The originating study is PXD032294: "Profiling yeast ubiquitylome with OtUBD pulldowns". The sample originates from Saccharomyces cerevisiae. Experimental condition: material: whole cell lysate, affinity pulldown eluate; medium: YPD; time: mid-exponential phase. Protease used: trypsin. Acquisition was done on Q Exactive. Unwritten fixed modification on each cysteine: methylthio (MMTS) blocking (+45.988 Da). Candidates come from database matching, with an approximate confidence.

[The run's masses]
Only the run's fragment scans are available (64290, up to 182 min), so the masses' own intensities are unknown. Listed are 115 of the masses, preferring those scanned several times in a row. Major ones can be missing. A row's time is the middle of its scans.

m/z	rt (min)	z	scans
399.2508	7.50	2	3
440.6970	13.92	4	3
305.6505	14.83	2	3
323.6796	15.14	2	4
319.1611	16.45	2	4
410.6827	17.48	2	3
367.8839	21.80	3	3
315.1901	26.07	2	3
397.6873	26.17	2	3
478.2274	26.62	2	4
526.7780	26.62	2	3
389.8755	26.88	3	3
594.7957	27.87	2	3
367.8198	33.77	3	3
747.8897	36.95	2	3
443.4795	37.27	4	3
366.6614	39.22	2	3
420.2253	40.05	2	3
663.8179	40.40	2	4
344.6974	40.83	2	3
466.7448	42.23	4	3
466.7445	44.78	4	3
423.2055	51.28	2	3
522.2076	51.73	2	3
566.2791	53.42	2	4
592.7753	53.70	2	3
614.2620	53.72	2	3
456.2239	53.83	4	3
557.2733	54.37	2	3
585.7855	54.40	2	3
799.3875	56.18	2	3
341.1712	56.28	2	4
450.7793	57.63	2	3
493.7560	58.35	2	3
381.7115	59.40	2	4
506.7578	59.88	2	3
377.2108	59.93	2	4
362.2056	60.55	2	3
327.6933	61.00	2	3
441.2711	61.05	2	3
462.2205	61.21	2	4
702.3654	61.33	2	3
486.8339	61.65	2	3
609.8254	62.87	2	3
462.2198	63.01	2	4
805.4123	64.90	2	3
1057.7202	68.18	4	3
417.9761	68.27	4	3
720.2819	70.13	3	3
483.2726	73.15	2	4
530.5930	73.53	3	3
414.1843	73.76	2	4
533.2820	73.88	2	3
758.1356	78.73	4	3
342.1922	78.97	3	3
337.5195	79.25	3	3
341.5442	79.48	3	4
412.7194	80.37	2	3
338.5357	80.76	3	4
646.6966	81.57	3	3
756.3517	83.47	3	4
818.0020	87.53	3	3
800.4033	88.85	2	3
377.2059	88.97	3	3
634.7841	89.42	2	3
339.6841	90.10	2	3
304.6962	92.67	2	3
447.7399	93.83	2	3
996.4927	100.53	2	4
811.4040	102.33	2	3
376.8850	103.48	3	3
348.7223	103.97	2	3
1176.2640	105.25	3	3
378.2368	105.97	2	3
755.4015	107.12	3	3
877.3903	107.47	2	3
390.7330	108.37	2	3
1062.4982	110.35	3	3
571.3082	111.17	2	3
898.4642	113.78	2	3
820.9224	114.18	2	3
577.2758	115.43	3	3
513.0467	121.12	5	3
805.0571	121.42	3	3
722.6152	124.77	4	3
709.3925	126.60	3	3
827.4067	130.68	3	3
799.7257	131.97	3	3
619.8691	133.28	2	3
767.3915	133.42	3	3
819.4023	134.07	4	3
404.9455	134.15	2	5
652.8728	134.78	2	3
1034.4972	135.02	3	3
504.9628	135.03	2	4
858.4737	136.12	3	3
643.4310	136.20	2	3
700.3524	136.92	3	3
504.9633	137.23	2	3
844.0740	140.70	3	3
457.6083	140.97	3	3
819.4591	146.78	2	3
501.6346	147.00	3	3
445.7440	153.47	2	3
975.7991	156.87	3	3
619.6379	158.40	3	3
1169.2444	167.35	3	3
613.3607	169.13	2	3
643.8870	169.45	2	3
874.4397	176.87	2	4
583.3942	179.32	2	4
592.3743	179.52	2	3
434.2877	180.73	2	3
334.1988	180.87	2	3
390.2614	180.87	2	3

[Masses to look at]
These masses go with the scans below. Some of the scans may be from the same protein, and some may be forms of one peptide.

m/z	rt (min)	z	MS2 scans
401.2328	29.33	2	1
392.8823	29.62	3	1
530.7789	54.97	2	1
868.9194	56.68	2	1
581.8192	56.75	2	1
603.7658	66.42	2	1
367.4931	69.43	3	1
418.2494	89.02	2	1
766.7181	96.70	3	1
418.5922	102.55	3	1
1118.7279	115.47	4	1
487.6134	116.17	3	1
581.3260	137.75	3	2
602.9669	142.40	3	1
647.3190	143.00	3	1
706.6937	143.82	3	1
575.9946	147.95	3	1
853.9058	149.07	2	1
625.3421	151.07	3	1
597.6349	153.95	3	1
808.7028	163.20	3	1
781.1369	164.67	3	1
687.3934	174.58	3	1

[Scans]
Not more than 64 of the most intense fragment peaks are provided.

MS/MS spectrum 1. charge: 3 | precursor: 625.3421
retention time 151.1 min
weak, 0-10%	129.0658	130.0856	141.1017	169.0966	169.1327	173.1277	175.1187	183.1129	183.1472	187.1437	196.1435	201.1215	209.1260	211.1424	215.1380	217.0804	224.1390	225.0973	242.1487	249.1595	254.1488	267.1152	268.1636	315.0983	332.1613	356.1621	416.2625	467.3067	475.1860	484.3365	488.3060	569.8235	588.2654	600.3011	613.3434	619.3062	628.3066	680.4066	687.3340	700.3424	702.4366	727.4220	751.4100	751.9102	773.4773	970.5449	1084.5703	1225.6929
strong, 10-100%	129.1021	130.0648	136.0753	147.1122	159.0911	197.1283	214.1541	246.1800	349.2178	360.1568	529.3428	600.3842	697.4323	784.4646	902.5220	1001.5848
Peak assignments:
147.1122,y1+ +K
246.1800,y2+ +V
488.3060,y4+ +LE
702.4366,y6+ +TI
773.4773,y7+ +A
902.5220,y8+ +E
1001.5848,y9+ +V
569.8235,y10++ +H
613.3434,y11++ +S
751.4100,y13++ +YL
242.1487,b2+ +QL
129.1021,y1-H2O+
130.0856,y1-NH3+
224.1390,b2-H2O+
356.1621,b3-NH3+
628.3066,b11-H2O++
214.1541,a2+
136.0753,Y immonium
751.9102,y13++ 13C
Candidate: QLMYLSHVEATILEVK [confident, 99%]

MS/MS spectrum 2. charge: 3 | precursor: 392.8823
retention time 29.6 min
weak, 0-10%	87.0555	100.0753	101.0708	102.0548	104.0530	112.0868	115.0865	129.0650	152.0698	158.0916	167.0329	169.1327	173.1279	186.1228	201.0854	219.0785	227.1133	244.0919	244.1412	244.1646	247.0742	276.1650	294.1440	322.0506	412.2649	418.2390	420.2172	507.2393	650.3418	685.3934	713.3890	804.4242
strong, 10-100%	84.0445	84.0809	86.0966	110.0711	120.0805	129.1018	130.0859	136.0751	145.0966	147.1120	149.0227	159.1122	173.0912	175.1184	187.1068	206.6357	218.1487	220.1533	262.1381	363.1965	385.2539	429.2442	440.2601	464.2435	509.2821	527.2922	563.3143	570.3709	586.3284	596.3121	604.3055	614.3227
Peak assignments:
175.1184,y1+ +R
276.1650,y2+ +T
363.1965,y3+ +S
464.2435,y4+ +T
563.3143,y5+ +V
650.3418,y6+ +S
244.1412,b2+ +SR
440.2601,b4+ +PV
527.2922,b5+ +S
614.3227,b6+ +S
713.3890,b7+ +V
158.0916,y1-NH3+
227.1133,b2-NH3+
509.2821,b5-H2O+
596.3121,b6-H2O+
412.2649,a4+
586.3284,a6+
685.3934,a7+
112.0868,R-NH3 immonium
Candidate: SRPVSSVTSTR [confident, 99%]

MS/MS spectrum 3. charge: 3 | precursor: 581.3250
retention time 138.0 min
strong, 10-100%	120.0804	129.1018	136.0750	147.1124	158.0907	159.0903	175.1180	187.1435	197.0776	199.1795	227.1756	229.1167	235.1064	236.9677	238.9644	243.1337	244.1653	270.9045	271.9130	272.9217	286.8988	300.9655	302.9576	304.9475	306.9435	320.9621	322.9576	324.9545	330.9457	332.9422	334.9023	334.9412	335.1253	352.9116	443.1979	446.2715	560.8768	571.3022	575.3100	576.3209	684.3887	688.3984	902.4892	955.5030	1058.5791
Peak assignments:
175.1180,y1+ +R
446.2715,y4+ +GTL
575.3100,y5+ +E
688.3984,y6+ +L
902.4892,y8+ +DV
1058.5791,y10+ +GV
571.3022,b5+
684.3887,b6+ +I
955.5030,b9+ +GVD
158.0907,y1-NH3+
Candidate: RGPM[Oxidation]IIGVDVLEGTLR [confident, 99%]

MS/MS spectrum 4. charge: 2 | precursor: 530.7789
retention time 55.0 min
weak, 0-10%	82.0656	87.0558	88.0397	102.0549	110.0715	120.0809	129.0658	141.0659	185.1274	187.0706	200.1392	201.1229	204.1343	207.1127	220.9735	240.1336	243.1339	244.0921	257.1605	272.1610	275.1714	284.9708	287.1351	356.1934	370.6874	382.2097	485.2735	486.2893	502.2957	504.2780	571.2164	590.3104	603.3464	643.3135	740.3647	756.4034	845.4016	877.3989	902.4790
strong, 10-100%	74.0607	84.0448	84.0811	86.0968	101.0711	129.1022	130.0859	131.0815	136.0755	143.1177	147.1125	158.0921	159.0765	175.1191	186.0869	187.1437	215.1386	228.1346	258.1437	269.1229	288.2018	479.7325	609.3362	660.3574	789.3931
Peak assignments:
147.1125,y1+ +K
486.2893,y4+ +PLE
660.3574,y6+ +SS
789.3931,y7+ +E
902.4790,y8+ +L
159.0765,b2+ +SA
272.1610,b3+ +L
129.1022,y1-H2O+
130.0859,y1-NH3+
258.1437,y2-H2O+
141.0659,b2-H2O+
131.0815,a2+
84.0448,E-H2O immonium
84.0811,K-NH3 immonium
86.0968,L/I immonium
102.0549,E immonium
Candidate: SALESSPLEK [confident, 99%]

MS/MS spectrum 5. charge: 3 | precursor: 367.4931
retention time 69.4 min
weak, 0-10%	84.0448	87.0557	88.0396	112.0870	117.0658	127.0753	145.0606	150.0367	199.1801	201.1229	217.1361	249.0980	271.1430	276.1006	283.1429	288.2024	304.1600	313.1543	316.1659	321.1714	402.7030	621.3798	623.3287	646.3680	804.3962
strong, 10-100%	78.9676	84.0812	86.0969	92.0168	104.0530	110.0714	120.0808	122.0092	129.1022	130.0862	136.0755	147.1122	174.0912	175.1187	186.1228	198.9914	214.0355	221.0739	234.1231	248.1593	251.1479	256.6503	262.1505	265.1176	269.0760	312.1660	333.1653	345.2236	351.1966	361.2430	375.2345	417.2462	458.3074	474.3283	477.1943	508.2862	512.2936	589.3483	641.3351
Peak assignments:
175.1187,y1+ +R
262.1505,y2+ +S
375.2345,y3+ +L
512.2936,y4+ +H
256.6503,y4++
641.3351,y5+ +E
321.1714,y5++
804.3962,y6+ +Y
402.7030,y6++
623.3287,y5-H2O+
312.1660,y5-H2O++
122.0092,a1+
269.0760,a2+
201.1229,internal LS
251.1479,internal HL
84.0448,E-H2O immonium
86.0969,L/I immonium
110.0714,H immonium
112.0870,R-NH3 immonium
120.0808,F immonium
136.0755,Y immonium
Candidate: CFYEHLSR [confident, 99%]

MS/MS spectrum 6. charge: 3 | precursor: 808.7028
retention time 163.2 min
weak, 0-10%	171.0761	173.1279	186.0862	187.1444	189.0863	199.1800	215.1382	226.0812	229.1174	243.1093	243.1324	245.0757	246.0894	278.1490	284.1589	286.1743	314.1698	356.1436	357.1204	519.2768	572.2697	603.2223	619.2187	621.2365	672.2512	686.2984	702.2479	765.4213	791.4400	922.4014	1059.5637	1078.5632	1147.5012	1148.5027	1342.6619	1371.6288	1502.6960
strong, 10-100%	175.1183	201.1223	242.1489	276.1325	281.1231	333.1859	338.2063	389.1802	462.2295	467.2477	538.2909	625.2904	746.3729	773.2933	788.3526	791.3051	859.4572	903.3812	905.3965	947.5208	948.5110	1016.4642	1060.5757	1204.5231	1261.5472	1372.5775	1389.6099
Peak assignments:
175.1183,y1+ +R
333.1859,y3+ +GT
462.2295,y4+ +E
625.2904,y5+ +Y
788.3526,y6+ +Y
903.3812,y7+ +D
1016.4642,y8+ +L
1147.5012,y9+ +M
1204.5231,y10+ +G
1261.5472,y11+ +G
1389.6099,y12+ +Q
1502.6960,y13+ +I
189.0863,b2+ +TS
922.4014,b9+
1372.5775,y12-NH3+
686.2984,y12-H2O++
171.0761,b2-H2O+
284.1589,b3-H2O+
619.2187,b6-H2O+
791.3051,b8-H2O+
173.1279,internal SI-CO
186.0862,internal QG
201.1223,internal SI
229.1174,internal LD
242.1489,internal IQ
243.1093,internal QGG
246.0894,internal GGM
286.1743,internal TAL
1148.5027,y9+ 13C
Candidate: TSICDATALIQGGMLDYYEGTR [confident, 99%]

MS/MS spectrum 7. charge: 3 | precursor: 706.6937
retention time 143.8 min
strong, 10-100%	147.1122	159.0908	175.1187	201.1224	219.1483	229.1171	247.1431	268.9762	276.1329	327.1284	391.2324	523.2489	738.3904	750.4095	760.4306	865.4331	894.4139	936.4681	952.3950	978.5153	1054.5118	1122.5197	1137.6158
Peak assignments:
147.1122,y1+ +K
391.2324,y3+ +PF
750.4095,y7+
865.4331,y8+ +D
978.5153,y9+ +L
936.4681,y17++
247.1431,b2+ +VF
1122.5197,b10-H2O+
219.1483,a2+
201.1224,internal LD-CO
229.1171,internal LD
327.1284,internal PDN
523.2489,internal PPDNV
159.0908,W immonium
Candidate: VFPPDNVWNALDGSSKPFK [fairly confident, 90%]

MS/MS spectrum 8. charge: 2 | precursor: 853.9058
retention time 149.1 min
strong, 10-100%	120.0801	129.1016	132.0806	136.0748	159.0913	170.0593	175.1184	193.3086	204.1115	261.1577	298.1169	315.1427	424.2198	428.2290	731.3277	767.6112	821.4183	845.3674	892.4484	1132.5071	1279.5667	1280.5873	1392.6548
Peak assignments:
424.2198,y3+ +NYK
731.3277,y6+ +SGY
845.3674,y7+ +N
1132.5071,y9+ +TW
1279.5667,y10+ +F
1392.6548,y11+ +I
315.1427,b2+ +WQ
428.2290,b3+ +I
129.1016,y1-H2O+
298.1169,b2-NH3+
261.1577,internal IF
120.0801,F immonium
136.0748,Y immonium
159.0913,W immonium
Candidate: WQIFTWNSGYNYK [confident, 99%]

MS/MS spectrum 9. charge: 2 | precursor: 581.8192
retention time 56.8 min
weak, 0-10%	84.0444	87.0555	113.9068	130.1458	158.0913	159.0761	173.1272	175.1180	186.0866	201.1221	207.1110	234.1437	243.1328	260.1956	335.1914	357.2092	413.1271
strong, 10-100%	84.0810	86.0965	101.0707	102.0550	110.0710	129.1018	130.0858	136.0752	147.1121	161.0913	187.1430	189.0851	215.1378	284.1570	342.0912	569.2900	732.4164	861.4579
Peak assignments:
147.1121,y1+ +K
732.4164,y7+
861.4579,y8+ +E
189.0851,b2+ +TS
129.1018,y1-H2O+
130.0858,y1-NH3+
357.2092,y3-NH3+
284.1570,b3-H2O+
161.0913,a2+
84.0444,E-H2O immonium
84.0810,K-NH3 immonium
86.0965,L/I immonium
101.0707,Q immonium
102.0550,E immonium
Candidate: TSLEGTTVQVK [fairly confident, 85%]

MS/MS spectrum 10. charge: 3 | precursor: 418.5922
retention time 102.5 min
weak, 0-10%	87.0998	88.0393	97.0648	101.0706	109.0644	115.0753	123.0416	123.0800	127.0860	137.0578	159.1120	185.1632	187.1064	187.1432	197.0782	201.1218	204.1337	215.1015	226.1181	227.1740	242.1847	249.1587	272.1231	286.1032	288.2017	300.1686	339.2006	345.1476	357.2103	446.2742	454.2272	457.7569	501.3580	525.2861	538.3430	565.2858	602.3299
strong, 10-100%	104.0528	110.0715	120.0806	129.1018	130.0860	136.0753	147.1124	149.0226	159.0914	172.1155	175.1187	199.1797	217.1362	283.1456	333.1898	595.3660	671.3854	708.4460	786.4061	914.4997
Peak assignments:
147.1124,y1+ +K
333.1898,y2+ +W
446.2742,y3+ +L
671.3854,y5+ +PQ
786.4061,y6+ +D
914.4997,y7+ +K
457.7569,y7++
227.1740,b2+ +II
129.1018,y1-H2O+
130.0860,y1-NH3+
199.1797,a2+
339.2006,internal PQL
357.2103,internal LKD
454.2272,internal DPQL
88.0393,D immonium
101.0706,Q immonium
159.0914,W immonium
Candidate: IILKDPQLWK [confident, 99%]

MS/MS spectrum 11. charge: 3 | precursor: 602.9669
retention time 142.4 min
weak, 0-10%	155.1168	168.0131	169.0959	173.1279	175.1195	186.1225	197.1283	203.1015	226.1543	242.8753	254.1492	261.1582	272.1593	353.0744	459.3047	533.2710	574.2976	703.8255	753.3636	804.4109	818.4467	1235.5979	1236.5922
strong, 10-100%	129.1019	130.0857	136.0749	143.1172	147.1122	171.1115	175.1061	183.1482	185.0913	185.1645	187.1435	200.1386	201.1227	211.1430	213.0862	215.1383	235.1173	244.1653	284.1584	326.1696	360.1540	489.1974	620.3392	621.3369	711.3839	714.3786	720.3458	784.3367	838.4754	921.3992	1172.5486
Peak assignments:
175.1195,y1+ +R
784.3367,y5+
921.3992,y6+ +H
703.8255,y11++
753.3636,y12++ +V
203.1015,b2+ +TT
720.3458,y5-CH4SO+
1172.5486,y9-CH4SO+
185.0913,b2-H2O+
284.1584,b3-H2O+
175.1061,a2+
Candidate: TTVVGLSDLHWFM[Oxidation]ER [fairly confident, 90%]

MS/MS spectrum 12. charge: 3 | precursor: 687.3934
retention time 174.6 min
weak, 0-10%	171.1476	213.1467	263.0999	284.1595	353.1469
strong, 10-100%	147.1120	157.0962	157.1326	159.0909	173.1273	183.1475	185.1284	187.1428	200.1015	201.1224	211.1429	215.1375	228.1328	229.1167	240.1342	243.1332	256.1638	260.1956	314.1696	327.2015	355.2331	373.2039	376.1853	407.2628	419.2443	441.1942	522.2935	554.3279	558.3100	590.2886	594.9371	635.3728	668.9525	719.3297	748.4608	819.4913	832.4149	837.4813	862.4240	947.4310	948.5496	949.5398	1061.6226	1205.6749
Peak assignments:
147.1120,y1+ +K
260.1956,y2+ +L
407.2628,y3+ +F
522.2935,y4+ +D
635.3728,y5+ +L
748.4608,y6+ +L
819.4913,y7+ +A
948.5496,y8+ +E
1061.6226,y9+ +L
1205.6749,y11+ +GS
157.0962,b2+ +GV
256.1638,b3+ +V
355.2331,b4+ +V
554.3279,b6+ +QA
837.4813,b9-H2O+
157.1326,internal AL-CO
173.1273,internal SL-CO
185.1284,internal AL
187.1428,internal TL-CO
200.1015,internal QA
201.1224,internal SL
215.1375,internal TL
228.1328,internal VQ
229.1167,internal LD
243.1332,internal LE
263.0999,internal DF
314.1696,internal LEA
327.2015,internal VVQ
373.2039,internal ASTL
376.1853,internal LDF
Candidate: GVVVQASTLGSLEALLDFLK [confident, 99%]

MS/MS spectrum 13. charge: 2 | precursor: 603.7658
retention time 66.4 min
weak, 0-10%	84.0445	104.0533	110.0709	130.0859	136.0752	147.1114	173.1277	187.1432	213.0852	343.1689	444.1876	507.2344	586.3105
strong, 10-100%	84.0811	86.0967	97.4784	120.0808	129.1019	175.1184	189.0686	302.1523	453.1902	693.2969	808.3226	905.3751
Peak assignments:
175.1184,y1+ +R
507.2344,y4+ +SNM
693.2969,y6+ +GE
808.3226,y7+ +D
905.3751,y8+ +P
453.1902,y8++
189.0686,b2+ +MG
302.1523,b3+ +L
444.1876,y8-H2O++
213.0852,internal PD
84.0445,E-H2O immonium
86.0967,L/I immonium
104.0533,M immonium
Candidate: MGLPDGESNMR [confident, 99%]

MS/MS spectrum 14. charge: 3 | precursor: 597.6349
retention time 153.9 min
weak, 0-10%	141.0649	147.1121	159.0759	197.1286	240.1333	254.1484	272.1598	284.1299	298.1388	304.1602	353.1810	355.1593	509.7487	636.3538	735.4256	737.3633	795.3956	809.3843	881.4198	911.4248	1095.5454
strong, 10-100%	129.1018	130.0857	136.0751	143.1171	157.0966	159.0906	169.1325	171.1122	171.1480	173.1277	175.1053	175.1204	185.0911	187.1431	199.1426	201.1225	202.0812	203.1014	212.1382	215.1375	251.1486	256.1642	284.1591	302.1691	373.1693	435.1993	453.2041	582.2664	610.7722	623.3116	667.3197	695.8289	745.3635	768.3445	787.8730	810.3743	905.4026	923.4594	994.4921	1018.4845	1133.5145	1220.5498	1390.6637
Compared with scan 11, this peptide measures about 16.00 Da lighter. Shared peaks include that scan's b2+ and y1+. Moved by the same mass, divided by the ion's charge: scan 11's y5+ to 768.3445, y6+ to 905.4026, y11++ to 695.8289, y12++ to 745.3635.
Peak assignments:
175.1204,y1+ +R
304.1602,y2+ +E
435.1993,y3+ +M
582.2664,y4+ +F
768.3445,y5+ +W
905.4026,y6+ +H
453.2041,y6++
1018.4845,y7+ +L
509.7487,y7++
1133.5145,y8+ +D
1220.5498,y9+ +S
610.7722,y9++
667.3197,y10++ +L
1390.6637,y11+ +G
695.8289,y11++
745.3635,y12++ +V
203.1014,b2+ +TT
302.1691,b3+ +V
185.0911,b2-H2O+
284.1591,b3-H2O+
175.1053,a2+
129.1018,internal VG-CO
143.1171,internal GL-CO
157.0966,internal VG
171.1122,internal GL
171.1480,internal VV-CO
173.1277,internal TV-CO
199.1426,internal VV
201.1225,internal TV
251.1486,internal LH
256.1642,internal VVG
373.1693,internal GLSD
159.0906,W immonium
Candidate: TTVVGLSDLHWFMER [confident, 99%]

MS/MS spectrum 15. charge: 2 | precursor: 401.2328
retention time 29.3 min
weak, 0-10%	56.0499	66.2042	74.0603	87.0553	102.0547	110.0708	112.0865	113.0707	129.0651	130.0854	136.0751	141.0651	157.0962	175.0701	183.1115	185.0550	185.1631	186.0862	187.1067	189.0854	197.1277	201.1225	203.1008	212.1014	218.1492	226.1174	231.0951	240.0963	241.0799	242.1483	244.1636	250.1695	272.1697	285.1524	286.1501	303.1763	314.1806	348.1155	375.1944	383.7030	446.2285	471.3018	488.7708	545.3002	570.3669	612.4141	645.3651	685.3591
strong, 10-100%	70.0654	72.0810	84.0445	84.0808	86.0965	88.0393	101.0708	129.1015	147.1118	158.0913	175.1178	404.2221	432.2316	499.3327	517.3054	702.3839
Peak assignments:
175.1178,y1+ +R
303.1763,y2+ +Q
404.2221,y3+ +T
517.3054,y4+ +L
645.3651,y5+ +Q
702.3839,y6+ +G
157.0962,b2+ +VG
285.1524,b3+ +Q
158.0913,y1-NH3+
286.1501,y2-NH3+
314.1806,y5-H2O++
685.3591,y6-NH3+
129.1015,a2+
186.0862,internal GQ
242.1483,internal QL
72.0810,V immonium
74.0603,T immonium
84.0445,Q-NH3 immonium
86.0965,L/I immonium
101.0708,Q immonium
112.0865,R-NH3 immonium
Candidate: VGQLTQR [confident, 99%]

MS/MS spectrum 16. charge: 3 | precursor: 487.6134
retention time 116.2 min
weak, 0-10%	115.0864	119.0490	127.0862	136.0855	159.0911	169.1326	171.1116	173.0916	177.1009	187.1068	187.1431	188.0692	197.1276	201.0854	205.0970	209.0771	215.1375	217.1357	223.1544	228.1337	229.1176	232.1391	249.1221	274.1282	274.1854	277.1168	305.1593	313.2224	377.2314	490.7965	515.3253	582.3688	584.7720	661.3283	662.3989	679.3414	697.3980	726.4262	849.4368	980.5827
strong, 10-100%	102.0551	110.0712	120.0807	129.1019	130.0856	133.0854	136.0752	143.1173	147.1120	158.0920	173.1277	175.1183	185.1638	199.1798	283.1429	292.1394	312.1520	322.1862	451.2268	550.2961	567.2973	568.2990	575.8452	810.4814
Peak assignments:
147.1120,y1+ +K
582.3688,y5+
697.3980,y6+ +D
810.4814,y7+ +L
980.5827,y9+ +GL
490.7965,y9++
575.8452,y11++ +GL
129.1019,y1-H2O+
130.0856,y1-NH3+
283.1429,a2+
228.1337,internal GLG
110.0712,H immonium
120.0807,F immonium
136.0752,Y immonium
Candidate: YFGLGLLDHAVKK [confident, 99%]

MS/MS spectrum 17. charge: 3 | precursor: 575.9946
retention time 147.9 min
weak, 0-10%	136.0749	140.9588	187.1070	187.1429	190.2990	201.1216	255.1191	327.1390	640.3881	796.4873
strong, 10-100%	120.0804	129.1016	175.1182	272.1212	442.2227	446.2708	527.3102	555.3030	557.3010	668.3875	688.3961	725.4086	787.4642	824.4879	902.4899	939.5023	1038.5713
Compared with scan 3, this peptide measures about 15.99 Da lighter. Recurring here: that scan's y1+, y4+, y6+ and y8+. Moved by the same mass: scan 3's b5+ to 555.3030, b6+ to 668.3875, b9+ to 939.5023.
Peak assignments:
175.1182,y1+ +R
446.2708,y4+ +GTL
688.3961,y6+ +LE
787.4642,y7+ +V
902.4899,y8+ +D
442.2227,b4+
555.3030,b5+ +I
668.3875,b6+ +I
725.4086,b7+ +G
939.5023,b9+ +VD
1038.5713,b10+ +V
557.3010,y5-H2O+
527.3102,a5+
272.1212,internal GVD
Candidate: RGPMIIGVDVLEGTLR [confident, 99%]

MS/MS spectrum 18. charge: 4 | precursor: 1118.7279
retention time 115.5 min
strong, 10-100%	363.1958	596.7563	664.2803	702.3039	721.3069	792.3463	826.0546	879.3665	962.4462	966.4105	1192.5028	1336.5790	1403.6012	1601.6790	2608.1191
Peak assignments:
363.1958,y3+ +TSR
664.2803,y6+ +ADD
721.3069,y7+ +G
792.3463,y8+ +A
966.4105,y10+ +SS
1192.5028,y12+ +PE
596.7563,y12++
1403.6012,y14+ +PN
702.3039,y14++
962.4462,b7+
Candidate: KNQQNYWDEEFEEDAAQNEEISATPTPNPESSAGADDTSR with an M+1 precursor [tentative, 50%]; else KNQQNYWDEEFEEDAAQN[Deamidated]EEISATPTPNPESSAGADDTSR [doubtful, 25%]; else KNQQNYWDEEFEEDAAQ[Deamidated]NEEISATPTPNPESSAGADDTSR [doubtful, 5%]
The 1 Da shift has two readings: isotope or deamidation.

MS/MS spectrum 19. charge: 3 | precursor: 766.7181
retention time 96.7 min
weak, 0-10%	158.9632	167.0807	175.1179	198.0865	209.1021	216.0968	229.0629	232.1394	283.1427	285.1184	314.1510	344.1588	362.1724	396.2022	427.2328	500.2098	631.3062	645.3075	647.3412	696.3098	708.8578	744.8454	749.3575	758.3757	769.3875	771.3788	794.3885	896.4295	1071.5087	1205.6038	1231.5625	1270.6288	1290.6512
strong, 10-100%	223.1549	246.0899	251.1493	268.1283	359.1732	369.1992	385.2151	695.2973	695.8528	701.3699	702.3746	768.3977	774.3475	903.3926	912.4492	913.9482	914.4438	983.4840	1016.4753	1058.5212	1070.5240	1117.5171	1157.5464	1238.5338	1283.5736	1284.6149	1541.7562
Peak assignments:
385.2151,y3+ +HTK
768.3977,y7+
912.4492,y9+ +GS
983.4840,y10+ +A
1070.5240,y11+ +S
1157.5464,y12+ +S
1270.6288,y13+ +I
1541.7562,y16+ +PSS
771.3788,y16++
913.9482,y19++ +PST
246.0899,b2+ +MN
359.1732,b3+ +L
229.0629,b2-NH3+
198.0865,internal SAG-H2O
216.0968,internal SAG
914.4438,y19++ 13C
Candidate: MNLLPSTPSSISSAGSPNTAHTK [confident, 99%]

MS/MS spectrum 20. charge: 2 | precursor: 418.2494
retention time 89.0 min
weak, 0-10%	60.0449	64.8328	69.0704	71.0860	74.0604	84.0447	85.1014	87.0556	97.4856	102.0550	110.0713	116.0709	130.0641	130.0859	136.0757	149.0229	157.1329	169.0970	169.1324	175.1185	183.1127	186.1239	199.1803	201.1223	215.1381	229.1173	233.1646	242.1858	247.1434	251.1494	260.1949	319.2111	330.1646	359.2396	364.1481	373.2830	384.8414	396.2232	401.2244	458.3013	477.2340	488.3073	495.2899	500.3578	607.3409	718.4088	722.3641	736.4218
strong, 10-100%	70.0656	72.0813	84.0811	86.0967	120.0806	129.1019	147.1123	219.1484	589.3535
Peak assignments:
147.1123,y1+ +K
260.1949,y2+ +I
373.2830,y3+ +I
488.3073,y4+ +D
589.3535,y5+ +T
736.4218,y6+ +F
247.1434,b2+ +VF
129.1019,y1-H2O+
130.0859,y1-NH3+
242.1858,y2-H2O+
718.4088,y6-H2O+
219.1484,a2+
201.1223,internal DI-CO
229.1173,internal DI
330.1646,internal TDI
364.1481,internal FTD
477.2340,internal FTDI
72.0813,V immonium
74.0604,T immonium
84.0811,K-NH3 immonium
86.0967,L/I immonium
120.0806,F immonium
Candidate: VFTDIIK [confident, 99%]

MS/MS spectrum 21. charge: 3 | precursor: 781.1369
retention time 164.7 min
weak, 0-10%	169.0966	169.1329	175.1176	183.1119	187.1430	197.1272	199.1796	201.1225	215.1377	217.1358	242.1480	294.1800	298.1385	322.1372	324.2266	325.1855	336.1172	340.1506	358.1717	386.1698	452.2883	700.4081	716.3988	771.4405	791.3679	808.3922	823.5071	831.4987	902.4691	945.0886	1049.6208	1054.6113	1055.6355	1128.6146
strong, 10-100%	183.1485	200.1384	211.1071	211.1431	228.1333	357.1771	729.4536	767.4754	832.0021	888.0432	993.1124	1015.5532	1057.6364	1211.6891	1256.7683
Peak assignments:
175.1176,y1+ +R
729.4536,y6+
1054.6113,y9+ +PID
767.4754,y13++
831.4987,y14++ +Q
888.0432,y15++ +L
993.1124,y17++ +PL
1057.6364,y18++ +E
228.1333,b2+ +NL
357.1771,b3+ +E
211.1071,b2-NH3+
340.1506,b3-NH3+
200.1384,a2+
183.1485,internal PL-CO
187.1430,internal LT-CO
197.1272,internal LT-H2O
211.1431,internal PL
215.1377,internal LT
242.1480,internal LQ
324.2266,internal PLL
832.0021,y14++ 13C
Candidate: NLEPLLQPLLRPIDQVILTR [fairly confident, 90%]

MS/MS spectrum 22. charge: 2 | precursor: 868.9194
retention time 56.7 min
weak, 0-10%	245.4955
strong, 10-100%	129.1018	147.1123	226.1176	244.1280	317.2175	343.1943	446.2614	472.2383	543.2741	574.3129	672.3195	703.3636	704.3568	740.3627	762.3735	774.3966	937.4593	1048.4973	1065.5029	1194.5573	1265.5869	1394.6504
Peak assignments:
147.1123,y1+ +K
317.2175,y3+ +GI
446.2614,y4+ +E
574.3129,y5+ +Q
703.3636,y6+ +E
774.3966,y7+ +A
937.4593,y8+ +Y
1065.5029,y9+ +Q
1194.5573,y10+ +E
1265.5869,y11+ +A
1394.6504,y12+ +E
343.1943,b3+ +VDK
472.2383,b4+ +E
543.2741,b5+ +A
672.3195,b6+ +E
129.1018,y1-H2O+
1048.4973,y9-NH3+
244.1280,internal DK
Candidate: VDKEAEQYAEQEGIK [confident, 99%]

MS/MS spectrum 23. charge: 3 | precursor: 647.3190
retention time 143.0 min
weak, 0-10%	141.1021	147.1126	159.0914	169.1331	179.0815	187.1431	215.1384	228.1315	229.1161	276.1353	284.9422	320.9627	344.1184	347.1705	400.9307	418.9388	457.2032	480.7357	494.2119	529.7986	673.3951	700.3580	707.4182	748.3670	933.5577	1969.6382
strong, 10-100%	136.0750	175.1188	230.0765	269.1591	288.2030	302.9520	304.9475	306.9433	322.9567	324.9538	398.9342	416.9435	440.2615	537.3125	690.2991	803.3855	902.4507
Peak assignments:
175.1188,y1+ +R
288.2030,y2+ +L
690.2991,y6+
803.3855,y7+ +L
902.4507,y8+ +V
276.1353,b2+ +FQ
347.1705,b3+ +A
136.0750,Y immonium
Candidate: FQAISEAYQVLGDDDLR [fairly confident, 90%]

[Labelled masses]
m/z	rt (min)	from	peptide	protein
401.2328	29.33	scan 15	VGQLTQR	ERP5
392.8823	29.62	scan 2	SRPVSSVTSTR	ART10
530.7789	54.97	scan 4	SALESSPLEK	MON2
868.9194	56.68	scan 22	VDKEAEQYAEQEGIK	FUN12
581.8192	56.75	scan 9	TSLEGTTVQVK	PDR1
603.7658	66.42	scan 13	MGLPDGESNMR	ART10
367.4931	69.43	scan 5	CFYEHLSR	ERP5
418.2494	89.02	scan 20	VFTDIIK	MON2
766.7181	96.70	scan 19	MNLLPSTPSSISSAGSPNTAHTK	PDR1
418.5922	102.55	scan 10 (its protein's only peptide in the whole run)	IILKDPQLWK	HYM1 (rests on one peptide)
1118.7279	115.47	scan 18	KNQQNYWDEEFEEDAAQNEEISATPTPNPESSAGADDTSR with an M+1 precursor (uncertain)	FUN12
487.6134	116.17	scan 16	YFGLGLLDHAVKK	MSN5
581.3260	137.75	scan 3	RGPM[Oxidation]IIGVDVLEGTLR	FUN12
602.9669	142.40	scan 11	TTVVGLSDLHWFM[Oxidation]ER	MSN5
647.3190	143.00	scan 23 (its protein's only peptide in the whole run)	FQAISEAYQVLGDDDLR	DJP1 (rests on one peptide)
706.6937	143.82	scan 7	VFPPDNVWNALDGSSKPFK	ART10
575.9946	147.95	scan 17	RGPMIIGVDVLEGTLR	FUN12
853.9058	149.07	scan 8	WQIFTWNSGYNYK	DFG5
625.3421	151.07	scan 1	QLMYLSHVEATILEVK	FUN12
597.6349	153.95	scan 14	TTVVGLSDLHWFMER	MSN5
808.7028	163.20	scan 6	TSICDATALIQGGMLDYYEGTR	DFG5
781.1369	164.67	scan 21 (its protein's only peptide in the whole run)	NLEPLLQPLLRPIDQVILTR	FOL3 (rests on one peptide)
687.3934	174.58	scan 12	GVVVQASTLGSLEALLDFLK	FUN12

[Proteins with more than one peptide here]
- Scans 1, 3, 12, 17, 18 and 22: 5 peptides of Eukaryotic translation initiation factor 5B (FUN12, P39730). These scans cover residues 7-46, 623-638, 754-773, 815-829 and 877-892 of its 1002 residues.
- Scans 2, 7 and 13: 3 peptides of Arrestin-related trafficking adapter 10 (ART10, P18634). These scans cover residues 86-104, 283-293 and 311-321 of its 518 residues.
- Scans 4 and 20: 2 peptides of Protein MON2 (MON2, P48563). These scans cover residues 447-456 and 793-799 of its 1636 residues.
- Scans 5 and 15: 2 peptides of Protein ERP5 (ERP5, P38819). These scans cover residues 33-40 and 145-151 of its 212 residues.
- Scans 6 and 8: 2 peptides of Mannan endo-1,6-alpha-mannosidase DFG5 (DFG5, Q05031). These scans cover residues 35-56 and 175-187 of its 458 residues.
- Scans 9 and 19: 2 peptides of Transcription factor PDR1 (PDR1, P12383). These scans cover residues 89-99 and 337-359 of its 1068 residues.
- Scans 11, 14 and 16: 2 peptides of Protein MSN5 (MSN5, P52918). These scans cover residues 61-73 and 692-706 of its 1224 residues.